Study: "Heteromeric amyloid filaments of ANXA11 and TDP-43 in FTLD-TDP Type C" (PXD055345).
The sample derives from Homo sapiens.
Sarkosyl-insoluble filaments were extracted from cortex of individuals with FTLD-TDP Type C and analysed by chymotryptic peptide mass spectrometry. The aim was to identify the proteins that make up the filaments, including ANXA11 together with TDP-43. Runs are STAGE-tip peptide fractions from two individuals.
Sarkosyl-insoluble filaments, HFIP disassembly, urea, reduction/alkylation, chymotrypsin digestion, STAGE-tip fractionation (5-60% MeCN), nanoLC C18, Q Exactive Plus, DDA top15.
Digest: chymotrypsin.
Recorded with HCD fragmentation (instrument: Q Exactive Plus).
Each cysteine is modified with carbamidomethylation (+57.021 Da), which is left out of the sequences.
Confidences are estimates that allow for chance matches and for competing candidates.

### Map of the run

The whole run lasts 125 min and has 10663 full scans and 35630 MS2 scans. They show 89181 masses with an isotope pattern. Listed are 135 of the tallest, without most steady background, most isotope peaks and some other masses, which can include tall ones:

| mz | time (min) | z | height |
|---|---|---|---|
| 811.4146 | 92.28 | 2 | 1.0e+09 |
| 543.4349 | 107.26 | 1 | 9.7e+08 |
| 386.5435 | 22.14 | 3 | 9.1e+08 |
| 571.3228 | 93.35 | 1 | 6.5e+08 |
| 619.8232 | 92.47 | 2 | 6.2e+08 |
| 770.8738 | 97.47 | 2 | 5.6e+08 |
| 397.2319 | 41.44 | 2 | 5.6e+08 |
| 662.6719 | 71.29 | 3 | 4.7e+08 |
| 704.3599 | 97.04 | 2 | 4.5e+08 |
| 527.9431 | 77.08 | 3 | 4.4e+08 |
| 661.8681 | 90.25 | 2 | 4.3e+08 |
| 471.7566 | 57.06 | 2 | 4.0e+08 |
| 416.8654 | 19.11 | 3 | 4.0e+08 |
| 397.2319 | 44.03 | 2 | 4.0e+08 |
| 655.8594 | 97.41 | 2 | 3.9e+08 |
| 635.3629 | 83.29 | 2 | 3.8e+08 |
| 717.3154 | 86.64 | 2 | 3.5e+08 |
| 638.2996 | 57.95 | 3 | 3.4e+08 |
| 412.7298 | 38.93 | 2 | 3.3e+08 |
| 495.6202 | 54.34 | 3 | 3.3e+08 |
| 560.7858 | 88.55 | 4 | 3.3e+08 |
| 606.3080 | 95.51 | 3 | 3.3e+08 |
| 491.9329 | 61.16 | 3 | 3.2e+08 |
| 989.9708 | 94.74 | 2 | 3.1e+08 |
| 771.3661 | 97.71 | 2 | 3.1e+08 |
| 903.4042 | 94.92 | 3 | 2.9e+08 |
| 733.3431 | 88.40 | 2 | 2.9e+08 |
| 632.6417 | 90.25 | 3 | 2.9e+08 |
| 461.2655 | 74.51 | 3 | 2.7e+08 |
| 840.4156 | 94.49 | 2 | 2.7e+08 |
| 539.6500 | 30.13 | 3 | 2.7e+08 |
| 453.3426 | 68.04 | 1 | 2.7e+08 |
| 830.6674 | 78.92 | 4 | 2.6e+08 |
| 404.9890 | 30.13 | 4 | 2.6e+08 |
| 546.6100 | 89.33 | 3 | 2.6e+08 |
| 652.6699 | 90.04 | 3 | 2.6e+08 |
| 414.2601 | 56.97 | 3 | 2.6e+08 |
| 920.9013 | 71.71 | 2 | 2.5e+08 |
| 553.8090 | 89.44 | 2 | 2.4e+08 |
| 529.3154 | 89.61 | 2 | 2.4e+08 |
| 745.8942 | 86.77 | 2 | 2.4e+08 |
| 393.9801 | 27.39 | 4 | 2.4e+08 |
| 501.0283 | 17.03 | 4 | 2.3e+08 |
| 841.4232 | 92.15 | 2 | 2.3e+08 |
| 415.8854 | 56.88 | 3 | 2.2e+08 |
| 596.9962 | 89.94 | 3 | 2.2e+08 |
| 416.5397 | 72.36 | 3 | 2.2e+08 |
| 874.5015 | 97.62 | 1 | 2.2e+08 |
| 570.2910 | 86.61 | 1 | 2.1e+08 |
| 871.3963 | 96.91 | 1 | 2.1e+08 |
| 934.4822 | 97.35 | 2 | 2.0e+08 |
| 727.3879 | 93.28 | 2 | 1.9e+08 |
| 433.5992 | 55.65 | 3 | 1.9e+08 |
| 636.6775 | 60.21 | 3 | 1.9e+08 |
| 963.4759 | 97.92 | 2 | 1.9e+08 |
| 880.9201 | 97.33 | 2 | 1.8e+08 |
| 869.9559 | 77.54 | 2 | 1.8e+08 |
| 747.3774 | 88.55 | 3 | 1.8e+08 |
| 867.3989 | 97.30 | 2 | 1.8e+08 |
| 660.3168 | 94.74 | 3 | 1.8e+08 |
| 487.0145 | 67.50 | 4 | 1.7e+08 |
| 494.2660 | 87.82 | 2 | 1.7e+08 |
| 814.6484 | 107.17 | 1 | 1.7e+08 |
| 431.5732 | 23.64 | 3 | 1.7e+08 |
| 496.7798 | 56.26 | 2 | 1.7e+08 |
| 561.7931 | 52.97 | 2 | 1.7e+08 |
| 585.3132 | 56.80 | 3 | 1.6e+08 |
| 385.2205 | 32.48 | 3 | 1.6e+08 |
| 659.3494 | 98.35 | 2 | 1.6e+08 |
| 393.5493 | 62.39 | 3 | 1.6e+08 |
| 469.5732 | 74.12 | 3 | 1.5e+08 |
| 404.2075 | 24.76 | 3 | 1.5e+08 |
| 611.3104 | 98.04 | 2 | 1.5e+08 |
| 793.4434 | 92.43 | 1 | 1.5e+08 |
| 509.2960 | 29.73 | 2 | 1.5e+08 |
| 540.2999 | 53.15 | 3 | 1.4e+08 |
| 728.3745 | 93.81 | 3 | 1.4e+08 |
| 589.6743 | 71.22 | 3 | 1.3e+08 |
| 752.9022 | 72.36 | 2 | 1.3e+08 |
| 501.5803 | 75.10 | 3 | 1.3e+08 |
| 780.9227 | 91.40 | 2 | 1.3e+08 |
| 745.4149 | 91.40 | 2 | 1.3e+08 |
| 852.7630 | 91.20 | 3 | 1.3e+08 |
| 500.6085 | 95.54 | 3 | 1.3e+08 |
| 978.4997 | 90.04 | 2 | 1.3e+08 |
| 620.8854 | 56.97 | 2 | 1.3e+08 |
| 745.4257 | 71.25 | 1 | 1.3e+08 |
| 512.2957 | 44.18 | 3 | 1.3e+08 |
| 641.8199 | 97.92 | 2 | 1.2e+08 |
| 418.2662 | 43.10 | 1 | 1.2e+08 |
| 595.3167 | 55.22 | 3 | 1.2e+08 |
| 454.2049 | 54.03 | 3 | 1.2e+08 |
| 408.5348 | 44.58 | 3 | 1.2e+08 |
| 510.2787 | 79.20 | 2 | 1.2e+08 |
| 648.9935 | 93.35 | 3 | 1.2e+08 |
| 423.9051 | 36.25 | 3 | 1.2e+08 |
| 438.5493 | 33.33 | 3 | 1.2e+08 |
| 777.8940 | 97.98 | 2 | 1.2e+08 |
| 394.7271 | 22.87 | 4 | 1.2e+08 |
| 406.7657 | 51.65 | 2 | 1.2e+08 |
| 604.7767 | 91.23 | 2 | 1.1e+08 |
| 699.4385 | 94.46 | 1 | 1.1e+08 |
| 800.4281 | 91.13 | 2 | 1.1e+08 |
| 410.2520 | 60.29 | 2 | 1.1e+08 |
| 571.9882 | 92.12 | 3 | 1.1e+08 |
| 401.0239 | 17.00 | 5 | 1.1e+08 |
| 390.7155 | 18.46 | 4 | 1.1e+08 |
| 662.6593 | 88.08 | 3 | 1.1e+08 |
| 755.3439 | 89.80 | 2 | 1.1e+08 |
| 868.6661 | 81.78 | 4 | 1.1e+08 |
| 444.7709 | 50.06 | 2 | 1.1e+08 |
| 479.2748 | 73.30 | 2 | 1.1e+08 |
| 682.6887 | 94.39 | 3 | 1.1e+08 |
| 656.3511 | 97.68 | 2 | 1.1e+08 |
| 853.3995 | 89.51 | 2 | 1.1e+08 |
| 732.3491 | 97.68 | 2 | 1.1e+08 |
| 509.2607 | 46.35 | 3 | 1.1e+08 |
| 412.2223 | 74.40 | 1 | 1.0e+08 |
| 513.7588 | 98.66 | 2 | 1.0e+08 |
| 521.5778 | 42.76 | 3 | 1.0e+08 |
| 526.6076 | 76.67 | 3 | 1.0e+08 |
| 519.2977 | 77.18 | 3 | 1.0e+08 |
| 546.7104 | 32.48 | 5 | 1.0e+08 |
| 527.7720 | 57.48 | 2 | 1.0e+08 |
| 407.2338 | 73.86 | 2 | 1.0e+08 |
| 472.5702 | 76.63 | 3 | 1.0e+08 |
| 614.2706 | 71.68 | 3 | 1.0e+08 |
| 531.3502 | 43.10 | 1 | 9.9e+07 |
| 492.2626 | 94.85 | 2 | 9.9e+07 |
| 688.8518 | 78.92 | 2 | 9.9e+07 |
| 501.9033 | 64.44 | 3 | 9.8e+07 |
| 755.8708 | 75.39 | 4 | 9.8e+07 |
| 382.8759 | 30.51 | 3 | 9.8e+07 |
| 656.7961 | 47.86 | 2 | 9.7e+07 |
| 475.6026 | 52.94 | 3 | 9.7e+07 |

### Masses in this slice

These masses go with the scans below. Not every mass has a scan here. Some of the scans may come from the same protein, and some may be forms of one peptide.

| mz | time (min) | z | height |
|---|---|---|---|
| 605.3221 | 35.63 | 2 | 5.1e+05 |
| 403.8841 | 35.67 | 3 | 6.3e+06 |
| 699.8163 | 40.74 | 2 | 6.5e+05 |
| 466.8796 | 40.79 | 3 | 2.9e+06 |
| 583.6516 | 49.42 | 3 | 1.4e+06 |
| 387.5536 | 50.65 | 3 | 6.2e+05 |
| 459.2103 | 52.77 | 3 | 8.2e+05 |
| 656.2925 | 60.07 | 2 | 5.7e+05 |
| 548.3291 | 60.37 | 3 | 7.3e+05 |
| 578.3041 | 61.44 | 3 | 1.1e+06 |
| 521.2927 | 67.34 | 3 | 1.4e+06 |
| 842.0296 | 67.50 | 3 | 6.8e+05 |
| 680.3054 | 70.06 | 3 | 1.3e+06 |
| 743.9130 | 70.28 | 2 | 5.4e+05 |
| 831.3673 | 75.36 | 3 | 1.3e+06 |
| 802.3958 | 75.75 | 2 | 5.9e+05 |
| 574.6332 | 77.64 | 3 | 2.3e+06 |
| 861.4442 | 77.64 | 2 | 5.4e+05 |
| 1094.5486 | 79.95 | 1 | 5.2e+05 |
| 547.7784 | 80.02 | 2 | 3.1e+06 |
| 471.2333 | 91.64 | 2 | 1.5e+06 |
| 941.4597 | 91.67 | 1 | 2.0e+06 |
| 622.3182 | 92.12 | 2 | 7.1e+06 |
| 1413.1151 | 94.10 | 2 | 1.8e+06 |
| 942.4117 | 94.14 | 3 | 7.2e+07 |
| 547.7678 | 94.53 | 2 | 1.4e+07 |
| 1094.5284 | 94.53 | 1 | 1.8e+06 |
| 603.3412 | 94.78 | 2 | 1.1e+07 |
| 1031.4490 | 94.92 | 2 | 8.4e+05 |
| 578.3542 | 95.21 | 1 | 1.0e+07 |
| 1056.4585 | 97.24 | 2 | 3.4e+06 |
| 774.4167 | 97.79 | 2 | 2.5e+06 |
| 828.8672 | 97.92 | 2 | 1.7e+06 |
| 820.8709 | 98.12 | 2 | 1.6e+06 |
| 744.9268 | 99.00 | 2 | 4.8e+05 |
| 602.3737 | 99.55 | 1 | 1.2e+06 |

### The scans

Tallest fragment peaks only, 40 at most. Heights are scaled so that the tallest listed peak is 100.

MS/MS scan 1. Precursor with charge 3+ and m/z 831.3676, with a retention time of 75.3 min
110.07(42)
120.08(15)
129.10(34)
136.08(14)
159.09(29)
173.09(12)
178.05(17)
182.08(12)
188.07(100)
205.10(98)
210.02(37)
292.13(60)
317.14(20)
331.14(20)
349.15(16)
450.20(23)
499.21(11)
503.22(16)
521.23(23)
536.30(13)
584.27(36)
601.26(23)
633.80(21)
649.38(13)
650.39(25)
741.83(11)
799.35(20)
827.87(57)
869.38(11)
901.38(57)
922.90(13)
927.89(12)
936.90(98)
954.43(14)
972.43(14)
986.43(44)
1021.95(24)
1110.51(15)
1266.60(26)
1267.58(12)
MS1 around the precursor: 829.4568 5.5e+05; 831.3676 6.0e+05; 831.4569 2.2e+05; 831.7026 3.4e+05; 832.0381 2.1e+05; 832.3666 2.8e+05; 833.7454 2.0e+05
Likeliest peptide: AGHDNRVSCLGVTDDGM[Oxidation]AVATGSW [very strong, 99%]
Interpreted peaks: imm. H 110.07, imm. W 159.09, AT internal 173.09, y1 205.10, y2 292.13, b6-H2O++ 317.14, y3-H2O 331.14, y3 349.15, y4 450.20, b9++ 499.21, y5-H2O 503.22, y5 521.23, b11++ 584.27, b12++ 633.80, b14++ 741.83, b15++ 799.35, b16++ 827.87, b17++ 901.38, b18-H2O++ 927.89, b18++ 936.90, b19++ 986.43, b20++ 1021.95, b10 1110.51, b12 1266.60

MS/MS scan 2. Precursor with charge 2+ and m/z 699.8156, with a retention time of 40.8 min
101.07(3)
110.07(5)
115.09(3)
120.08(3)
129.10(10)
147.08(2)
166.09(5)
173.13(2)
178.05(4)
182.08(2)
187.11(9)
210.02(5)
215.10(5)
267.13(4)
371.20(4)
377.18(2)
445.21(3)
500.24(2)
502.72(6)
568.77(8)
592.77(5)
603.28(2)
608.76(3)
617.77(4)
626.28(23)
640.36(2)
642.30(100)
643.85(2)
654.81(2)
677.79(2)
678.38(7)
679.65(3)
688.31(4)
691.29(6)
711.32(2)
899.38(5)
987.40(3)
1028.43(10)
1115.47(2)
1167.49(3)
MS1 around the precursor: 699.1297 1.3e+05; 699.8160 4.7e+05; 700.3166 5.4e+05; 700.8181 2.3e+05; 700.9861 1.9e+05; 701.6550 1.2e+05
Likeliest peptide: DVREGMCRQTF [very strong, 99%]
Interpreted peaks: imm. Q 101.07, imm. F 120.08, y1 166.09, a2 187.11, b2 215.10, y2 267.13, b3 371.20, y3-H2O 377.18, b4 500.24, b8++ 502.72, y9++ 592.77, b10-NH3++ 608.76, y10++ 642.30, b6 688.31, y5 711.32, y7 899.38, b8-NH3 987.40, y8 1028.43, b9-NH3 1115.47, y9-NH3 1167.49

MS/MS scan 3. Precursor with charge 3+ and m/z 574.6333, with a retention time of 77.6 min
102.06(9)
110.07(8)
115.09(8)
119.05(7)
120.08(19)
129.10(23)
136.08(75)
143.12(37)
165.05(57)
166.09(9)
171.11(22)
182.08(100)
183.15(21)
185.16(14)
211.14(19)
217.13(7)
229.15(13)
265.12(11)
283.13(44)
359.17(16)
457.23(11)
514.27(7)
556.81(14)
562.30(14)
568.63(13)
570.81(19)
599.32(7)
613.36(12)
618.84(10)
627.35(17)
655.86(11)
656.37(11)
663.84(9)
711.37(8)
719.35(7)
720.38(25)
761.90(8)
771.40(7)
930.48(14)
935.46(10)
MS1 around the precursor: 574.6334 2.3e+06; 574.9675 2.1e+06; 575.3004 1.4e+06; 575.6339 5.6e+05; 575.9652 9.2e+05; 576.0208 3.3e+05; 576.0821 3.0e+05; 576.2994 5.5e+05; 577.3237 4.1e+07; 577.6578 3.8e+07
Likeliest peptide: ERTGKPFNPLLGETY [very strong, 99%]
Interpreted peaks: a1 102.06, imm. F 120.08, imm. Y 136.08, LG-CO internal 143.12, LG internal 171.11, y1 182.08, PL-CO internal 183.15, PL internal 211.14, y2-H2O 265.12, y2 283.13, PFN internal 359.17, b8-NH3++ 457.23, b10-NH3++ 562.30, prec-H2O+++ 568.63, b10++ 570.81, b11-NH3++ 618.84, b11++ 627.35, b12++ 655.86, b12++ isotope 656.37, b13-H2O++ 711.37, b13++ 720.38, b14-H2O++ 761.90, b8 930.48

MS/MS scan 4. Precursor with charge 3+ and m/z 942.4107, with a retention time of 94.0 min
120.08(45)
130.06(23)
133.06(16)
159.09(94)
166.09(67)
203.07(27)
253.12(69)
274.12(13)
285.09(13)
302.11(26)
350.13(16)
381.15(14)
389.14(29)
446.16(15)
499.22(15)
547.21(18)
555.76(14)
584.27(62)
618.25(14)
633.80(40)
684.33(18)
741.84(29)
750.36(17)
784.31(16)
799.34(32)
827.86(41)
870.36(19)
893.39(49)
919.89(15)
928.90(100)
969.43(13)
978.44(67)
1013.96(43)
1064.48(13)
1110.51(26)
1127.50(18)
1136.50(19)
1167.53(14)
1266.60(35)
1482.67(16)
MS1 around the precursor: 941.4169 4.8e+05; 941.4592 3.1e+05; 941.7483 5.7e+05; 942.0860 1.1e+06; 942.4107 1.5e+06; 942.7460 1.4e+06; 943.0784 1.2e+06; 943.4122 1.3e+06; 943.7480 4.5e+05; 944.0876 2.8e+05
Compared with scan 1, this peptide measures about 333.13 Da heavier. Shared peaks include that scan's b9++, b10, b11++, b12, b12++, b14++ and b16++.
Likeliest peptide: AGHDNRVSCLGVTDDGMAVATGSWDSF [very strong, 99%]
Interpreted peaks: imm. F 120.08, imm. W 159.09, y1 166.09, DS internal 203.07, y2 253.12, SW internal 274.12, WD internal 302.11, y3-H2O 350.13, b4 381.15, SWD internal 389.14, GSWD internal 446.16, b9++ 499.22, b10++ 555.76, b11++ 584.27, b12++ 633.80, b13++ 684.33, b14++ 741.84, b7 750.36, b16++ 827.86, y8 870.36, b17++ 893.39, b18-H2O++ 919.89, b18++ 928.90, y9 969.43, b19++ 978.44, b20++ 1013.96, b21++ 1064.48, b10 1110.51, b23-H2O++ 1127.50, b23++ 1136.50, b11 1167.53, b12 1266.60, b14 1482.67

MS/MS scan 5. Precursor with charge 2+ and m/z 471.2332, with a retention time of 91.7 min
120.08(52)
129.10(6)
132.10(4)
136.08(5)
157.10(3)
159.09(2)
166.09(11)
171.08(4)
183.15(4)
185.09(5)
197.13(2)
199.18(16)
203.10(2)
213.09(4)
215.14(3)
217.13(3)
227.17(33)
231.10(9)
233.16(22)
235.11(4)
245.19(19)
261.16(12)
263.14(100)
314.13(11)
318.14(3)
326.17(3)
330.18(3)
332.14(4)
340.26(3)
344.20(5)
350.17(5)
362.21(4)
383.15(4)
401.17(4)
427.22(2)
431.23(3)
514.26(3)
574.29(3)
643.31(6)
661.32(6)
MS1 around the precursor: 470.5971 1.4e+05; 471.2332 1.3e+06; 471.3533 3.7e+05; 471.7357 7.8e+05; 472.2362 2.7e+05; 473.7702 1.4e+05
Likeliest peptide: FLTETSPF [very strong, 99%]
Interpreted peaks: imm. F 120.08, SP-CO internal 157.10, y1 166.09, SP internal 185.09, LT-H2O internal 197.13, TE-CO internal 203.10, TE-H2O internal 213.09, LT internal 215.14, TE internal 231.10, a2 233.16, b2 261.16, y2 263.14, TET-H2O internal 314.13, TET internal 332.14, b3-H2O 344.20, y3 350.17, b3 362.21, b5-H2O 574.29, b6-H2O 661.32

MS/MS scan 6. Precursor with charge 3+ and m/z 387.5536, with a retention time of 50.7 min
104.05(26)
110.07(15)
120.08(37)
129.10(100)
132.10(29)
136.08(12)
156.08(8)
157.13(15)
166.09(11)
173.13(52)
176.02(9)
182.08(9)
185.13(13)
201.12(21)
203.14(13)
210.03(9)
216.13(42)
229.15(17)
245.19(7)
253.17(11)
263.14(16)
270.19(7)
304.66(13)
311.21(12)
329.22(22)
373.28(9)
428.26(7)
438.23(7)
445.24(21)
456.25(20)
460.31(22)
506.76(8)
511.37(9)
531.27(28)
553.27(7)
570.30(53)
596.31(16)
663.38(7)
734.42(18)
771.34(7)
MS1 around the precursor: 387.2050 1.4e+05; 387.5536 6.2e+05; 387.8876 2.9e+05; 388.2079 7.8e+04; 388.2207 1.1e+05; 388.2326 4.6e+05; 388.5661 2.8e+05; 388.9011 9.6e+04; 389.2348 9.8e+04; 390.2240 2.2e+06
Likeliest peptide: IRGENMSKIL [very strong, 99%]
Interpreted peaks: imm. M 104.05, y1 132.10, y2 245.19, b2-NH3 253.17, b2 270.19, SKI-H2O internal 311.21, SKI internal 329.22, y3 373.28, a4 428.26, b4 456.25, y4 460.31, b9-NH3++ 506.76, b5-NH3 553.27, b5 570.30, b7-NH3 771.34

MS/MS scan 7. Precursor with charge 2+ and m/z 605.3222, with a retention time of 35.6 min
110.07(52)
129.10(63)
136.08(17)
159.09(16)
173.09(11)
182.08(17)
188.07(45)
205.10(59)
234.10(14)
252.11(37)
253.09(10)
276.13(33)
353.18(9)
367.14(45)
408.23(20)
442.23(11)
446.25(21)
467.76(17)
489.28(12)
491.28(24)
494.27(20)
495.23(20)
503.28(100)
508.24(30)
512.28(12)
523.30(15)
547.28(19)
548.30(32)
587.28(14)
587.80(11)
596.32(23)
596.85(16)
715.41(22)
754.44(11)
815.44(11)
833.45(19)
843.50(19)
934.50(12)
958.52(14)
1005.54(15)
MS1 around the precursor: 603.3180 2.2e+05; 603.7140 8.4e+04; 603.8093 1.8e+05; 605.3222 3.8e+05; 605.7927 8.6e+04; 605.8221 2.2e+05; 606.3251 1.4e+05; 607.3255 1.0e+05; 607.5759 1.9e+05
Likeliest peptide: GGHDKPKITAW [very strong, 99%]
Interpreted peaks: imm. H 110.07, imm. W 159.09, TA internal 173.09, y1 205.10, b3-H2O 234.10, b3 252.11, HD internal 253.09, y2 276.13, b4 367.14, b8-H2O++ 408.23, b9++ 467.76, b10-H2O++ 494.27, b5 495.23, b10++ 503.28, y9++ 548.30, prec-H2O++ 596.32, y6 715.41, b8-H2O 815.44, b8 833.45, y7 843.50, b9 934.50, y8 958.52, b10 1005.54

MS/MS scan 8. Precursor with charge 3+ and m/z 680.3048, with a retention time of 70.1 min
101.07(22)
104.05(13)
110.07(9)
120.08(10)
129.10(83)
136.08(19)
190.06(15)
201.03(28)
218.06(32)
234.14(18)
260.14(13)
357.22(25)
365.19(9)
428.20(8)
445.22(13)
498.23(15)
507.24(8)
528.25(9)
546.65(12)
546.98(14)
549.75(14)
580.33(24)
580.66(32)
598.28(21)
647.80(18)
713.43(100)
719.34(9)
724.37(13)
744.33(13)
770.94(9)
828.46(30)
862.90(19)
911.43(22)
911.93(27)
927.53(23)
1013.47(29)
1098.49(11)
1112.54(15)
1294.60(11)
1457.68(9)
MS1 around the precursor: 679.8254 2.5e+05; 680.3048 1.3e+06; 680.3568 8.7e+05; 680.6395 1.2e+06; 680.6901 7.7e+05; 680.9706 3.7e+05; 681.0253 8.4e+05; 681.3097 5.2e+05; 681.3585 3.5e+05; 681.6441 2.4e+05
Likeliest peptide: GCPPPYHTFEEPVYMKS [strong, 90%]
Interpreted peaks: imm. M 104.05, imm. H 110.07, imm. F 120.08, imm. Y 136.08, a2 190.06, b2 218.06, y2 234.14, y3 365.19, y4 528.25, y6 724.37, y14++ 862.90, y15++ 911.43, y15++ isotope 911.93

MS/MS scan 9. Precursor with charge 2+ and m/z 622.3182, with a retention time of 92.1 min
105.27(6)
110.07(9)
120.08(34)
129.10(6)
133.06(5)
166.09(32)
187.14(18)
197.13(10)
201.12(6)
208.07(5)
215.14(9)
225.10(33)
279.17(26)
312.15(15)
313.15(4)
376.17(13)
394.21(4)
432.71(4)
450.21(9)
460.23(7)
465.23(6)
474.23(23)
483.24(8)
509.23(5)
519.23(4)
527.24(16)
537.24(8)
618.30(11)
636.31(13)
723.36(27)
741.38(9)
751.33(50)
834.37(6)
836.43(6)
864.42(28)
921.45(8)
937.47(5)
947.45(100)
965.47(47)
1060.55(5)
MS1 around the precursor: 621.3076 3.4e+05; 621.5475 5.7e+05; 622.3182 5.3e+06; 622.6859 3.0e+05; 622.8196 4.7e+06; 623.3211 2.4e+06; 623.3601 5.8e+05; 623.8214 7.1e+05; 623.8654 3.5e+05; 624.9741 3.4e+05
Likeliest peptide: SHPGASVDLTIF [very strong, 99%]
Interpreted peaks: imm. H 110.07, imm. F 120.08, y1 166.09, LT-CO internal 187.14, LT-H2O internal 197.13, LT internal 215.14, b2 225.10, y2 279.17, PGAS internal 313.15, b8++ 376.17, b9++ 432.71, b5 450.21, b10-H2O++ 474.23, b10++ 483.24, b6-H2O 519.23, PGASVD internal 527.24, b6 537.24, b7-H2O 618.30, b7 636.31, b8 751.33, a9 836.43, b9 864.42, a10 937.47, b10-H2O 947.45, b10 965.47

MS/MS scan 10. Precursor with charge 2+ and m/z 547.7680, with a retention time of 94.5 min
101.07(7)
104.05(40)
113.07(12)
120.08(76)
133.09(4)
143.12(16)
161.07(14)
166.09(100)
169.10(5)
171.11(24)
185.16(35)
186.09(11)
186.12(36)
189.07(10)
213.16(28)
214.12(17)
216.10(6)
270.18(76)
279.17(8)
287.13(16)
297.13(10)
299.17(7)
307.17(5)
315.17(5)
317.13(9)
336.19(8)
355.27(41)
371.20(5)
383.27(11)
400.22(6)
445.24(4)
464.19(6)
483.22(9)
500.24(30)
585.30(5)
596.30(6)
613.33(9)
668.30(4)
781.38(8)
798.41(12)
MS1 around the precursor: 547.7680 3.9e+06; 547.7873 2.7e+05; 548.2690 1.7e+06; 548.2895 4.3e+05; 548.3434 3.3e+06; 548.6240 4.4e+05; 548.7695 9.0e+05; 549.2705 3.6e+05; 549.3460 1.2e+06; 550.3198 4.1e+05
Likeliest peptide: NVTNAIQGMF [very strong, 99%]
Interpreted peaks: imm. Q 101.07, imm. M 104.05, imm. F 120.08, GM-CO internal 161.07, y1 166.09, NA internal 186.09, a2 186.12, GM internal 189.07, b2 214.12, TN internal 216.10, TNA internal 287.13, y2 297.13, NAI internal 299.17, b3 315.17, QGM internal 317.13, TNAI internal 400.22, y4-H2O 464.19, b5-NH3 483.22, b5 500.24, b6-NH3 596.30, b6 613.33, b8-NH3 781.38, b8 798.41

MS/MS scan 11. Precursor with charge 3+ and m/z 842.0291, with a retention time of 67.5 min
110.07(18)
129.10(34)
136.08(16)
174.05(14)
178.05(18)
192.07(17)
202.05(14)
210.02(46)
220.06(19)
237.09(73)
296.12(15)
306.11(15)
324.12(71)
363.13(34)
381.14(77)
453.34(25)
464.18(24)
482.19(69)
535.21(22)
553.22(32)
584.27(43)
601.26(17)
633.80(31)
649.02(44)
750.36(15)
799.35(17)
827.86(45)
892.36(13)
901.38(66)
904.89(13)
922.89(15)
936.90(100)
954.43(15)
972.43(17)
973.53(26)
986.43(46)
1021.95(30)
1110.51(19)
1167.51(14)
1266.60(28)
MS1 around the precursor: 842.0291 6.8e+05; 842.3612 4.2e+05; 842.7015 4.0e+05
Relative to scan 1, this peptide measures about 31.98 Da heavier. Recurring here: that scan's b12, b12++, b15++, b16++, b17++, b18++, b19++ and b20++. Moved by the same mass: scan 1's y1 to 237.09, y2 to 324.12, y3 to 381.14, y4 to 482.19, y5 to 553.22.
Likeliest peptide: AGHDNRVSCLGVTDDGM[Oxidation]AVATGSW[Dioxidation] [strong, 90%]
Interpreted peaks: imm. H 110.07, y1 237.09, y2-H2O 306.11, y2 324.12, y3-H2O 363.13, y3 381.14, y4-H2O 464.18, y4 482.19, y5-H2O 535.21, y5 553.22, b11++ 584.27, b12++ 633.80, b7 750.36, b15++ 799.35, b16++ 827.86, b17++ 901.38, b18++ 936.90, b19++ 986.43, b20++ 1021.95, b10 1110.51, b12 1266.60

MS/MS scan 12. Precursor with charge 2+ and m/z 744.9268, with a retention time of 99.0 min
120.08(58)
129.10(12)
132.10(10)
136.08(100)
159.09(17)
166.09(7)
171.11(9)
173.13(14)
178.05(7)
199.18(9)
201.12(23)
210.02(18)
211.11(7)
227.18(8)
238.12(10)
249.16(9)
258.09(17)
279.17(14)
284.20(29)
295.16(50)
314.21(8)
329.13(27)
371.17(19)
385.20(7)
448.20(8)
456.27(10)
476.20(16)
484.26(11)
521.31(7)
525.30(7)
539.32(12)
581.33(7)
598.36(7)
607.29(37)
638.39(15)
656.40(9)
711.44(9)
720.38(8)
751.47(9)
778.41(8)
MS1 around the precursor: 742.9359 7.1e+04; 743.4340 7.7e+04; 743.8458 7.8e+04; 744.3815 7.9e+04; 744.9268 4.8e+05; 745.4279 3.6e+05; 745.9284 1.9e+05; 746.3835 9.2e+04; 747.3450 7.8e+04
Likeliest peptide: SIIATAVLLPCAFL [very strong, 99%]
Interpreted peaks: imm. F 120.08, y1 132.10, a2 173.13, b2 201.12, y2 279.17, AVL internal 284.20, b3 314.21, PCA internal 329.13, LPC internal 371.17, PCAF internal 476.20, LLPC internal 484.26, b6-H2O 539.32, y5 607.29, b7-H2O 638.39, b7 656.40, y6 720.38, b8-H2O 751.47

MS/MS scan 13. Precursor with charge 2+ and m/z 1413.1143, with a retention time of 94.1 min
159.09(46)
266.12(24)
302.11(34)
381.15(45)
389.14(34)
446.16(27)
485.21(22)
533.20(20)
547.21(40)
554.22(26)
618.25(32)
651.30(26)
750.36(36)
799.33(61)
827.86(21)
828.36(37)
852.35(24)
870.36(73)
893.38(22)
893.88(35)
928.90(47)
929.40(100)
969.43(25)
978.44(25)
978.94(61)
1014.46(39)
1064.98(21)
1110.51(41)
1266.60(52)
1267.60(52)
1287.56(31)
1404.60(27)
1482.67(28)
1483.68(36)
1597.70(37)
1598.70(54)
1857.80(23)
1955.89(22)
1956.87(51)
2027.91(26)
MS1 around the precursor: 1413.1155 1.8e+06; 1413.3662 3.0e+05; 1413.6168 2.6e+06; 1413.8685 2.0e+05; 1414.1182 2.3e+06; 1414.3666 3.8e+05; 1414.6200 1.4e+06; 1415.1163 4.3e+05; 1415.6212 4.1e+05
Same neutral mass as scan 4, at another charge and at about the same time. The peaks in common include that scan's b12, b14, b16++, b17++, b18++, b19++, y8 and y9.
Likeliest peptide: AGHDNRVSCLGVTDDGMAVATGSWDSF [very strong, 99%]
Interpreted peaks: imm. W 159.09, b3 266.12, WD internal 302.11, b4 381.15, SWD internal 389.14, GSWD internal 446.16, y4 554.22, b6 651.30, b7 750.36, y7 799.33, b16++ 827.86, b16++ isotope 828.36, y8-H2O 852.35, y8 870.36, b17++ 893.38, b17++ isotope 893.88, b18++ 928.90, b18++ isotope 929.40, y9 969.43, b19++ 978.44, b10 1110.51, b12 1266.60, b12 isotope 1267.60, prec-NH3++ 1404.60, b14 1482.67, b14 isotope 1483.68, b15 1597.70, b15 isotope 1598.70

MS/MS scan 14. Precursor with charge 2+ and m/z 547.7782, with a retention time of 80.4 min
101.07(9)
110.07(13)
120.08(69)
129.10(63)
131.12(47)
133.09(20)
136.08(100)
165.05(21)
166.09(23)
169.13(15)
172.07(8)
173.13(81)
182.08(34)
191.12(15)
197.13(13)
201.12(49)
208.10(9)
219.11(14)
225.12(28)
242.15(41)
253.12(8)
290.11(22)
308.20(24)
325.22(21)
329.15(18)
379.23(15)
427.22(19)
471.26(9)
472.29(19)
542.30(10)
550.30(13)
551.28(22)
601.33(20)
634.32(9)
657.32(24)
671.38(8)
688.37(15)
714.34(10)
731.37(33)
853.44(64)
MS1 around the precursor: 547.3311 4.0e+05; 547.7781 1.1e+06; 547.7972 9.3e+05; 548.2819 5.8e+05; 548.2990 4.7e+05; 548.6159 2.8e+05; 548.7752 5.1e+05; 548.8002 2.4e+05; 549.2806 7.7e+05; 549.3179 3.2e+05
Likeliest peptide: TVYPPLAGNY [very strong, 99%]
Interpreted peaks: imm. Y 136.08, a2 173.13, y1 182.08, b2 201.12, LAG internal 242.15, PPL internal 308.20, PPLA internal 379.23, YPPL internal 471.26, PPLAGN internal 550.30, y6 634.32, b6 671.38, y7-NH3 714.34, y7 731.37

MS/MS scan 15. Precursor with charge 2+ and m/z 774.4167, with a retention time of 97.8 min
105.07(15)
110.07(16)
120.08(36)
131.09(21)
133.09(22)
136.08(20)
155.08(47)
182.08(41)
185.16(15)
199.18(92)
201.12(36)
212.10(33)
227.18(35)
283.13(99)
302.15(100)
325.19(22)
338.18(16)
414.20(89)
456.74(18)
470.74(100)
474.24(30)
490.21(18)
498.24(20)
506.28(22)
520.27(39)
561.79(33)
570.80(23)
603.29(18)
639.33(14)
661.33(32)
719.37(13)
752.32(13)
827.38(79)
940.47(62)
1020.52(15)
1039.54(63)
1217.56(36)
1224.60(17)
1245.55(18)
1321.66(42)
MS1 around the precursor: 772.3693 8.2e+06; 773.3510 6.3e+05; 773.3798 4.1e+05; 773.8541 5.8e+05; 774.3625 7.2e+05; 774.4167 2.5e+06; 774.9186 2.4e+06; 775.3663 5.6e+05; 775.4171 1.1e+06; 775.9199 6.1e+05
Likeliest peptide: ILPGFGMISHIVTY [strong, 90%]
Interpreted peaks: imm. H 110.07, imm. F 120.08, imm. Y 136.08, y1 182.08, a2 199.18, b2 227.18, y2 283.13, PGF internal 302.15, ISH internal 338.18, PGFGM internal 490.21, PGFGMI internal 603.29, y12++ 661.33, y6 719.37, y9 1020.52, y11 1224.60, y12 1321.66

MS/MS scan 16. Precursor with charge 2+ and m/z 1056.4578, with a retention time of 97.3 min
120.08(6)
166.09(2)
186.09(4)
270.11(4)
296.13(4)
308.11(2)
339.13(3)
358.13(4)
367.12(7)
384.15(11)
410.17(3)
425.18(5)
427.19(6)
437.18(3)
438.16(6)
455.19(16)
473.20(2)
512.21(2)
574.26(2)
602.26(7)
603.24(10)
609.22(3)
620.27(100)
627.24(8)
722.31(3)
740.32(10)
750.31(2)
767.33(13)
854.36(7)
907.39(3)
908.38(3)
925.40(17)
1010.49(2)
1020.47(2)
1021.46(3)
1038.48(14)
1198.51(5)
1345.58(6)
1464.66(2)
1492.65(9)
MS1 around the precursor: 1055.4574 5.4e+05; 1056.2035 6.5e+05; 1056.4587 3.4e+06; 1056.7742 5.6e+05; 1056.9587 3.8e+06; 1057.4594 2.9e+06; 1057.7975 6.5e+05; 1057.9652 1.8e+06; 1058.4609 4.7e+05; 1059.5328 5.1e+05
Likeliest peptide: TGHESDINAICFFPN[Deamidated]GNAF [moderate, 65%] or TGHESDINAICFFPNGN[Deamidated]AF [very weak, 25%]
Same sequence; the site is what is uncertain.
Interpreted peaks, assuming the first: imm. F 120.08, y1 166.09, NA internal 186.09, PN[Deamidated]G internal 270.11, b3 296.13, CF internal 308.11, N[Deamidated]GNA internal 358.13, PN[Deamidated]GN internal 384.15, b4 425.18, PN[Deamidated]GNA internal 455.19, b5 512.21, y6-NH3 603.24, b6-H2O 609.22, y6 620.27, b6 627.24, b7-H2O 722.31, b7 740.32, y7-NH3 750.31, y7 767.33, b8 854.36, b9-H2O 907.39, b9-NH3 908.38, b9 925.40, a10 1010.49, b10-H2O 1020.47, b10-NH3 1021.46, b10 1038.48, b11 1198.51, b12 1345.58, a13 1464.66, b13 1492.65

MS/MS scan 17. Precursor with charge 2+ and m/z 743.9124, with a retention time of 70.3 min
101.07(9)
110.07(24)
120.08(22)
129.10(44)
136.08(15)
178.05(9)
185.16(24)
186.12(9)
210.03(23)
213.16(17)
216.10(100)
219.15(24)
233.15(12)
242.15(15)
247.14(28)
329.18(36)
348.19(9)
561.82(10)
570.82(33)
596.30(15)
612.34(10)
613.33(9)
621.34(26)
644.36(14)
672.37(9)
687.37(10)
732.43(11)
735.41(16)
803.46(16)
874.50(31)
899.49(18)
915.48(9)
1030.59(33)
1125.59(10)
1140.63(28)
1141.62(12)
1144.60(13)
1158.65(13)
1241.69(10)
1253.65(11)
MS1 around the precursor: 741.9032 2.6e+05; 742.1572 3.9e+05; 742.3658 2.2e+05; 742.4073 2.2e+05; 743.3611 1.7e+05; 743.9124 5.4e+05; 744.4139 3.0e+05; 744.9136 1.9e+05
Likeliest peptide: TNLQGVAASTNGKIL [strong, 90%]
Interpreted peaks: imm. Q 101.07, GK internal 186.12, b2 216.10, LQ internal 242.15, b3 329.18, y12-H2O++ 570.82, b6-NH3 596.30, b6 613.33, y7 732.43, y8 803.46, y9 874.50, y11 1030.59, y12-H2O 1140.63, y12-NH3 1141.62, y12 1158.65

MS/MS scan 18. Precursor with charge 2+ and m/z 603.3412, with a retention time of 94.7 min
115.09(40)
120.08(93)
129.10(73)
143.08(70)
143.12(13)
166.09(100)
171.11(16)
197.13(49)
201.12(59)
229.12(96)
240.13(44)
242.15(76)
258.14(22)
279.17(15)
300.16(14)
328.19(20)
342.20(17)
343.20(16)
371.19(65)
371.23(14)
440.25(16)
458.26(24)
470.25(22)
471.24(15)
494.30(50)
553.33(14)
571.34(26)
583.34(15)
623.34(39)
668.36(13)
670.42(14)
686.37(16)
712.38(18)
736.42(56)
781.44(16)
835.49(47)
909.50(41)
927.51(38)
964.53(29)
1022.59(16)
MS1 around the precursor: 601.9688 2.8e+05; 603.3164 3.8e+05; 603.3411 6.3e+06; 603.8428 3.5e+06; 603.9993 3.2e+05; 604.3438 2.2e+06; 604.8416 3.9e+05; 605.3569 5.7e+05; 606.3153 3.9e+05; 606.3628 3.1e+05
Likeliest peptide: AAVEVLEKSLF [very strong, 99%]
Interpreted peaks: a2 115.09, imm. F 120.08, b2 143.08, AV-CO internal 143.12, y1 166.09, AV internal 171.11, SL internal 201.12, VE internal 229.12, EK-H2O internal 240.13, b3 242.15, EK internal 258.14, y2 279.17, AVE internal 300.16, VEV internal 328.19, EVL internal 342.20, a4 343.20, b4 371.19, LEK internal 371.23, LEKS internal 458.26, EVLE internal 471.24, y4 494.30, b6 583.34, y5 623.34, b7 712.38, y6 736.42, y7 835.49, b9-H2O 909.50, b9 927.51, y8 964.53, b10-H2O 1022.59

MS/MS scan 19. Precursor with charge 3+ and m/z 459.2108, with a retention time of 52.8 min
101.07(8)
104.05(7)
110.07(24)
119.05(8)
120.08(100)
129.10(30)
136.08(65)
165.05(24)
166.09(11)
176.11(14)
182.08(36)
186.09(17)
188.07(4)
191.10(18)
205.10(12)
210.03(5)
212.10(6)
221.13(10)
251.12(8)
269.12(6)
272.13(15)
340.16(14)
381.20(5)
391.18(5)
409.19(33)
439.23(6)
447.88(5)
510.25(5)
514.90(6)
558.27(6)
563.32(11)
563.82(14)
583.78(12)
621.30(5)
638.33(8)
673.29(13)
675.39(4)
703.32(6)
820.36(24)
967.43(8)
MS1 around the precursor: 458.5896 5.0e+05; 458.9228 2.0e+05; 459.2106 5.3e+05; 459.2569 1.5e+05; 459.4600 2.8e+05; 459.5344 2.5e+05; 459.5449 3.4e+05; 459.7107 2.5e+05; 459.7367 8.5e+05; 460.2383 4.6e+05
Likeliest peptide: RDHFFDRGYY [very strong, 99%]
Interpreted peaks: imm. H 110.07, imm. F 120.08, imm. Y 136.08, y1 182.08, b3++ 205.10, b2 272.13, a3 381.20, b3-H2O 391.18, b3 409.19, y4 558.27, y5 673.29, y6 820.36, y7 967.43

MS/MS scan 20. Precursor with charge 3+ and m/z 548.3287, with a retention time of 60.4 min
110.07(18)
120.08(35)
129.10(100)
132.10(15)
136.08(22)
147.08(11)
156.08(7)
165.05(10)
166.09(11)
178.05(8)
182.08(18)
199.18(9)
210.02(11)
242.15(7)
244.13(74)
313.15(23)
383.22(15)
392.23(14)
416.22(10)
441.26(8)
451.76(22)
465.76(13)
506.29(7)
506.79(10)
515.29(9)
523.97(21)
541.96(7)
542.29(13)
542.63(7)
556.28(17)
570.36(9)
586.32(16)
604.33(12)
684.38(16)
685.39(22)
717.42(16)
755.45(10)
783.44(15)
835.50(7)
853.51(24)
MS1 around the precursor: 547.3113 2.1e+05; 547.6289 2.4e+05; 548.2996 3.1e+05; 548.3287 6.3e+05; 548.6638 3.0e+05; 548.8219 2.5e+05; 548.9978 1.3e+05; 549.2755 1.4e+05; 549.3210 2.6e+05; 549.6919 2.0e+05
Likeliest peptide: TGKEVAVKIIDKTQL [strong, 90%]
Interpreted peaks: y1 132.10, y2-H2O 242.15, b5 515.29, b6 586.32, y5 604.33, b7 685.39, y6 717.42

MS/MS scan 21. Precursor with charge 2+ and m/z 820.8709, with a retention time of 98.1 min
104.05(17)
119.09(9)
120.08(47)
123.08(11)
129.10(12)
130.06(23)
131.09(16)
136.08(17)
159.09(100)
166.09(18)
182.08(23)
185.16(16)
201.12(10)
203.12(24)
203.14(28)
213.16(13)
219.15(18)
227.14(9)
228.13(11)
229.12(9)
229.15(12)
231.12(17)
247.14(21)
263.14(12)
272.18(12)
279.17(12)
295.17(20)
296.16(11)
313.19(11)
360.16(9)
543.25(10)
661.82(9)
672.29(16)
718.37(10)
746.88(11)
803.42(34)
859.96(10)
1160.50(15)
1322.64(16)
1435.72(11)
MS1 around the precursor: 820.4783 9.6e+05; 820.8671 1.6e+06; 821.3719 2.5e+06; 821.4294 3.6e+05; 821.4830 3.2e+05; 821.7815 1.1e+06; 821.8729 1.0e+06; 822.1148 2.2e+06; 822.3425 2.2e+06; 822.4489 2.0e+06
Likeliest peptide: MVEEPSMNLEWLY [strong, 90%]
Interpreted peaks: imm. M 104.05, imm. Y 136.08, imm. W 159.09, y1 182.08, a2 203.12, b2 231.12, y2 295.17, b3 360.16, b10 1160.50

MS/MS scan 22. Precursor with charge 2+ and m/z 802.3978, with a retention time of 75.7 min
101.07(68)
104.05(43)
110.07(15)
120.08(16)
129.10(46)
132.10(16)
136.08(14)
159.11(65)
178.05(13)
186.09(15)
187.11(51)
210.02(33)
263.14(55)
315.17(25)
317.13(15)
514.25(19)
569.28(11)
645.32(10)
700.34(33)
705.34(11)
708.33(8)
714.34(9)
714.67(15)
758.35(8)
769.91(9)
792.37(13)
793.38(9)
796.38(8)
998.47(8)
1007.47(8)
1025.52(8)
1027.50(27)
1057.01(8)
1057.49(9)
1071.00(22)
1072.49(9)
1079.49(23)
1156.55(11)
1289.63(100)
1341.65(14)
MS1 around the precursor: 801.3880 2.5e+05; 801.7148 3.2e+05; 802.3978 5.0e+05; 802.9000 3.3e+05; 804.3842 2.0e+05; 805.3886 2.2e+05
Likeliest peptide: SVQPISREQMGQML [strong, 90%]
Interpreted peaks: imm. Q 101.07, imm. M 104.05, y1 132.10, a2 159.11, GQ internal 186.09, b2 187.11, y2 263.14, b3 315.17, QMG internal 317.13, y11++ 645.32, y12-H2O++ 700.34, y9 1079.49, y11 1289.63, b12 1341.65

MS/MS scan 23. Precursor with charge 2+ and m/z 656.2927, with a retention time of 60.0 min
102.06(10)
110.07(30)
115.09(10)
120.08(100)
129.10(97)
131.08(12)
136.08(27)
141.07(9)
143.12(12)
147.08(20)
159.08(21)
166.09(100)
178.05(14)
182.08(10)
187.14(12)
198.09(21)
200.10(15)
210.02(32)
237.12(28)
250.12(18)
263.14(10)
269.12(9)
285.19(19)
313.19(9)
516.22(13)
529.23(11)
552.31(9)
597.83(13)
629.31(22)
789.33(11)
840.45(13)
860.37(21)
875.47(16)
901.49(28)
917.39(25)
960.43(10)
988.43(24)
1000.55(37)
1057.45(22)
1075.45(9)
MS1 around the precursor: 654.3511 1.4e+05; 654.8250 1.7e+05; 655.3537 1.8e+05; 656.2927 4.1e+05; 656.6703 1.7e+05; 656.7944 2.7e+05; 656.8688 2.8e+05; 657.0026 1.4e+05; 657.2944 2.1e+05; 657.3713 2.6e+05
Likeliest peptide: NYTHICAGASAF [very strong, 99%]
Interpreted peaks: imm. H 110.07, imm. F 120.08, AS-CO internal 131.08, imm. Y 136.08, AS-H2O internal 141.07, AS internal 159.08, y1 166.09, AGA internal 200.10, y2 237.12, a2 250.12, b4 516.22, b10-H2O++ 529.23, b5 629.31, b6 789.33, b7 860.37, b8 917.39, a9 960.43, b9 988.43, b10-H2O 1057.45

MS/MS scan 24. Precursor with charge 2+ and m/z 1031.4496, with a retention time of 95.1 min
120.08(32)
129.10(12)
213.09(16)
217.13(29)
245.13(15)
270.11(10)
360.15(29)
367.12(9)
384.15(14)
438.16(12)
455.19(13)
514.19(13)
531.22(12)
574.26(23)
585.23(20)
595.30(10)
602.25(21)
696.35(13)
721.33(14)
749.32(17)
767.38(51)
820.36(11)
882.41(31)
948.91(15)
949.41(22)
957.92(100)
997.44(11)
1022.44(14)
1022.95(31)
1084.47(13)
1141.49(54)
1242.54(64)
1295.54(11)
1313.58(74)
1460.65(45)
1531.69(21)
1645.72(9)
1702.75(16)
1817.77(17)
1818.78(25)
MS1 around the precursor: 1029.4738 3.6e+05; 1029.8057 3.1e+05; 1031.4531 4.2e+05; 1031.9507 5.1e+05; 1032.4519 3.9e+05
Likeliest peptide: FPN[Deamidated]GNAFATGSDDATCRLF [very strong, 99%]
Interpreted peaks: imm. F 120.08, PN[Deamidated] internal 213.09, a2 217.13, b2 245.13, PN[Deamidated]G internal 270.11, b3 360.15, PN[Deamidated]GN internal 384.15, PN[Deamidated]GNA internal 455.19, b5-NH3 514.19, b5 531.22, a6 574.26, b6-NH3 585.23, y4 595.30, b6 602.25, y5 696.35, a7 721.33, b7 749.32, y6 767.38, b8 820.36, y7 882.41, b18++ 948.91, y18-NH3++ 949.41, y18++ 957.92, y8 997.44, prec-H2O++ 1022.44, prec-H2O++ isotope 1022.95, y9 1084.47, y10 1141.49, y11 1242.54, y12 1313.58, y13 1460.65, y14 1531.69, y15 1645.72, y16 1702.75, y17 1817.77, y17 isotope 1818.78

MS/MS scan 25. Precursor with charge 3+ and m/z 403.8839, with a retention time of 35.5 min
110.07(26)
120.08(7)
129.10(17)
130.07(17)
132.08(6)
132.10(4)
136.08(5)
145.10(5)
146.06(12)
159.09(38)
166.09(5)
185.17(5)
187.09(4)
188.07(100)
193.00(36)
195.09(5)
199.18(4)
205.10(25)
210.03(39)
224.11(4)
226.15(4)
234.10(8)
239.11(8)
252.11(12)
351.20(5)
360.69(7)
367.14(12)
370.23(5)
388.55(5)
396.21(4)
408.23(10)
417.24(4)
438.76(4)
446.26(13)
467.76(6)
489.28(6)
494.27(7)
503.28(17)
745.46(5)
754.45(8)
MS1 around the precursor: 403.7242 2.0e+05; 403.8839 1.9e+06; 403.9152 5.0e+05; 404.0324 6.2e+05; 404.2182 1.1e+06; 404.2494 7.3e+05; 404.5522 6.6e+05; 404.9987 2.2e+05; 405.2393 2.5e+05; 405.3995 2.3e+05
The same neutral mass as scan 7, in a different charge state and at about the same time. Recurring here: scan 7's b3, b4, b9++, b10++ and y1.
Likeliest peptide: GGHDKPKITAW [very strong, 99%]
Interpreted peaks: imm. H 110.07, imm. W 159.09, y1-H2O 187.09, y1 205.10, a3 224.11, b3-H2O 234.10, b5-H2O++ 239.11, b3 252.11, b7++ 360.69, b4 367.14, b8-H2O++ 408.23, b8++ 417.24, b9++ 467.76, b10-H2O++ 494.27, b10++ 503.28

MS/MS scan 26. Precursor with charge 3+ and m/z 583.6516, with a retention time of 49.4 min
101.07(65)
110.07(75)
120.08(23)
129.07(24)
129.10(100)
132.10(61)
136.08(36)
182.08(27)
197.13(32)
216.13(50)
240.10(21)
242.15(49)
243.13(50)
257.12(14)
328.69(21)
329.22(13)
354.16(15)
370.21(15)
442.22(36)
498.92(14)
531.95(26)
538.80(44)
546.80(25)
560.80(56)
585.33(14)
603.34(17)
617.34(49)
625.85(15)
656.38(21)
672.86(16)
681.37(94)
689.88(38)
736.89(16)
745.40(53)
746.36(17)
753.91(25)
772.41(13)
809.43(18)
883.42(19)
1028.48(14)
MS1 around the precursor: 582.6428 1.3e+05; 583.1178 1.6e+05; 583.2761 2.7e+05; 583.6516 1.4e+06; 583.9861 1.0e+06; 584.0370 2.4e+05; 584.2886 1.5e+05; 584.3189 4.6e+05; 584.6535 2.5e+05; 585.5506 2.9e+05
Likeliest peptide: SKLQQAAQQHIQQQL [very strong, 99%]
Interpreted peaks: imm. Q 101.07, imm. H 110.07, y1 132.10, b2 216.13, y2-H2O 242.15, y2-NH3 243.13, b6++ 328.69, b3 329.22, y3-H2O 370.21, b10++ 560.80, b5 585.33, b11++ 617.34, b6 656.38, b12-NH3++ 672.86, b12++ 681.37, b13-NH3++ 736.89, b13++ 745.40, b14++ 809.43

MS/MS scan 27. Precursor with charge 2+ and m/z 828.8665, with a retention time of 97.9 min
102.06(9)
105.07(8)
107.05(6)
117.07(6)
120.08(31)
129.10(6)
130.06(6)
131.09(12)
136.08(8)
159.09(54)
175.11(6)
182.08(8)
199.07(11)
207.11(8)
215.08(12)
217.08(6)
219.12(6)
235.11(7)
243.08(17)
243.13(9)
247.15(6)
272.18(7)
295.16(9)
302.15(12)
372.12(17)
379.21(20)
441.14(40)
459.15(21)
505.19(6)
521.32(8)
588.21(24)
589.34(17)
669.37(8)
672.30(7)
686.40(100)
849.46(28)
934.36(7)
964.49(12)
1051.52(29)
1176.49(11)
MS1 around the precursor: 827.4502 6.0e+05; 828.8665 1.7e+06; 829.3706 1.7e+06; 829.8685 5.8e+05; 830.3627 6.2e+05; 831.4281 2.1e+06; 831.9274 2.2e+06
Against scan 21, the neutral mass is about 15.99 Da heavier. The peaks in common include scan 21's y1 and y2. Moved by the same mass: that scan's b10 to 1176.49.
Likeliest peptide: M[Oxidation]VEEPSMNLEWLY [moderate, 70%] or MVEEPSM[Oxidation]NLEWLY [very weak, 20%]
Same sequence; the site is what is uncertain.
Interpreted peaks, assuming the first: imm. E 102.06, imm. Y 136.08, imm. W 159.09, y1 182.08, a2 219.12, y2 295.16, b4 505.19, b8 934.36, b10 1176.49

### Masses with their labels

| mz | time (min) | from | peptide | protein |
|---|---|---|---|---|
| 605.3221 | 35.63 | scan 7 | GGHDKPKITAW | SLC32A1 |
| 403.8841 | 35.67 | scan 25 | GGHDKPKITAW | SLC32A1 |
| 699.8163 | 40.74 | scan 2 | DVREGMCRQTF | GNB1 |
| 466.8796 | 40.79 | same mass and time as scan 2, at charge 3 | DVREGMCRQTF | GNB1 |
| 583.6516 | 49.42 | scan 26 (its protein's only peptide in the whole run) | SKLQQAAQQHIQQQL | GPATCH8 (rests on one peptide) |
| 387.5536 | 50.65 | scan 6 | IRGENMSKIL | NARS1 |
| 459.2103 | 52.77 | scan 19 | RDHFFDRGYY | NARS1 |
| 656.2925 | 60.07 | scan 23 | NYTHICAGASAF | ETFA |
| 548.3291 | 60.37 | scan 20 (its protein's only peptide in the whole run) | TGKEVAVKIIDKTQL | MARK2 (rests on one peptide) |
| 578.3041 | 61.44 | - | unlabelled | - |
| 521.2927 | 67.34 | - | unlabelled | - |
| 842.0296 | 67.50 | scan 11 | AGHDNRVSCLGVTDDGM[Oxidation]AVATGSW[Dioxidation] | GNB1 (or a close relative) |
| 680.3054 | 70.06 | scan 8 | GCPPPYHTFEEPVYMKS | MT-CO1 |
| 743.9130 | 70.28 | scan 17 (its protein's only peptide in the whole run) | TNLQGVAASTNGKIL | TRIM2 (rests on one peptide) |
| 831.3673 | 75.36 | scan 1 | AGHDNRVSCLGVTDDGM[Oxidation]AVATGSW | GNB1 (or a close relative) |
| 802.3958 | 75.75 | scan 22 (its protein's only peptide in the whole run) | SVQPISREQMGQML | QRICH1 (rests on one peptide) |
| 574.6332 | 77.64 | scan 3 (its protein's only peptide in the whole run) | ERTGKPFNPLLGETY | OSBPL1A (or a close relative) (rests on one peptide) |
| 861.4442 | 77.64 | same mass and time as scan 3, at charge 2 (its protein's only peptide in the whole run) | ERTGKPFNPLLGETY | OSBPL1A (or a close relative) (rests on one peptide) |
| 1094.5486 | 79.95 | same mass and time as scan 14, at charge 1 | TVYPPLAGNY | MT-CO1 |
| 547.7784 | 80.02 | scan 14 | TVYPPLAGNY | MT-CO1 |
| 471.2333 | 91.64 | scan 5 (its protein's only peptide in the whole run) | FLTETSPF | ATP6V0B (rests on one peptide) |
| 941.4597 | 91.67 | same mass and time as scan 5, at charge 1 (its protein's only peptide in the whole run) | FLTETSPF | ATP6V0B (rests on one peptide) |
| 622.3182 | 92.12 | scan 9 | SHPGASVDLTIF | MT-CO1 |
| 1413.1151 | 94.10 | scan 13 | AGHDNRVSCLGVTDDGMAVATGSWDSF | GNB1 (or a close relative) |
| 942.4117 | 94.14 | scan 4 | AGHDNRVSCLGVTDDGMAVATGSWDSF | GNB1 (or a close relative) |
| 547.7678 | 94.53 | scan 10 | NVTNAIQGMF | SLC32A1 |
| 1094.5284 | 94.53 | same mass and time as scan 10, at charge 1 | NVTNAIQGMF | SLC32A1 |
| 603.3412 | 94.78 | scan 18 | AAVEVLEKSLF | SLC32A1 |
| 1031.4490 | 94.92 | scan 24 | FPN[Deamidated]GNAFATGSDDATCRLF | GNB1 |
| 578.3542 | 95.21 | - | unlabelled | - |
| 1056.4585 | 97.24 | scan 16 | TGHESDINAICFFPN[Deamidated]GNAF (site uncertain) | GNB1 |
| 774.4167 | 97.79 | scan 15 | ILPGFGMISHIVTY | MT-CO1 |
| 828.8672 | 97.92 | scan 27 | M[Oxidation]VEEPSMNLEWLY (site uncertain) | MT-CO1 |
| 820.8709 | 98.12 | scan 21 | MVEEPSMNLEWLY | MT-CO1 |
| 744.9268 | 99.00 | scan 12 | SIIATAVLLPCAFL | SLC32A1 |
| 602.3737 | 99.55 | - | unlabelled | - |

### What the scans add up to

- Scans 1, 2, 4, 11, 13, 16 and 24: 5 peptides of Guanine nucleotide-binding protein G(I)/G(S)/G(T) subunit beta-1 (GNB1, P62873). These scans cover residues 212-253 and 309-335 of its 340 residues. 2 of the peptides could also come from a close relative.
- Scans 6 and 19: 2 peptides of Asparagine--tRNA ligase, cytoplasmic (NARS1, O43776). These scans cover residues 237-246 and 257-266 of its 548 residues.
- Scans 7, 10, 12, 18 and 25: 4 peptides of Vesicular inhibitory amino acid transporter (SLC32A1, Q9H598). These scans cover residues 109-119, 124-133, 244-257 and 400-410 of its 525 residues.
- Scans 8, 9, 14, 15, 21 and 27: 5 peptides of Cytochrome c oxidase subunit 1 (MT-CO1, P00395). These scans cover residues 127-148, 247-260 and 484-513 of its 513 residues.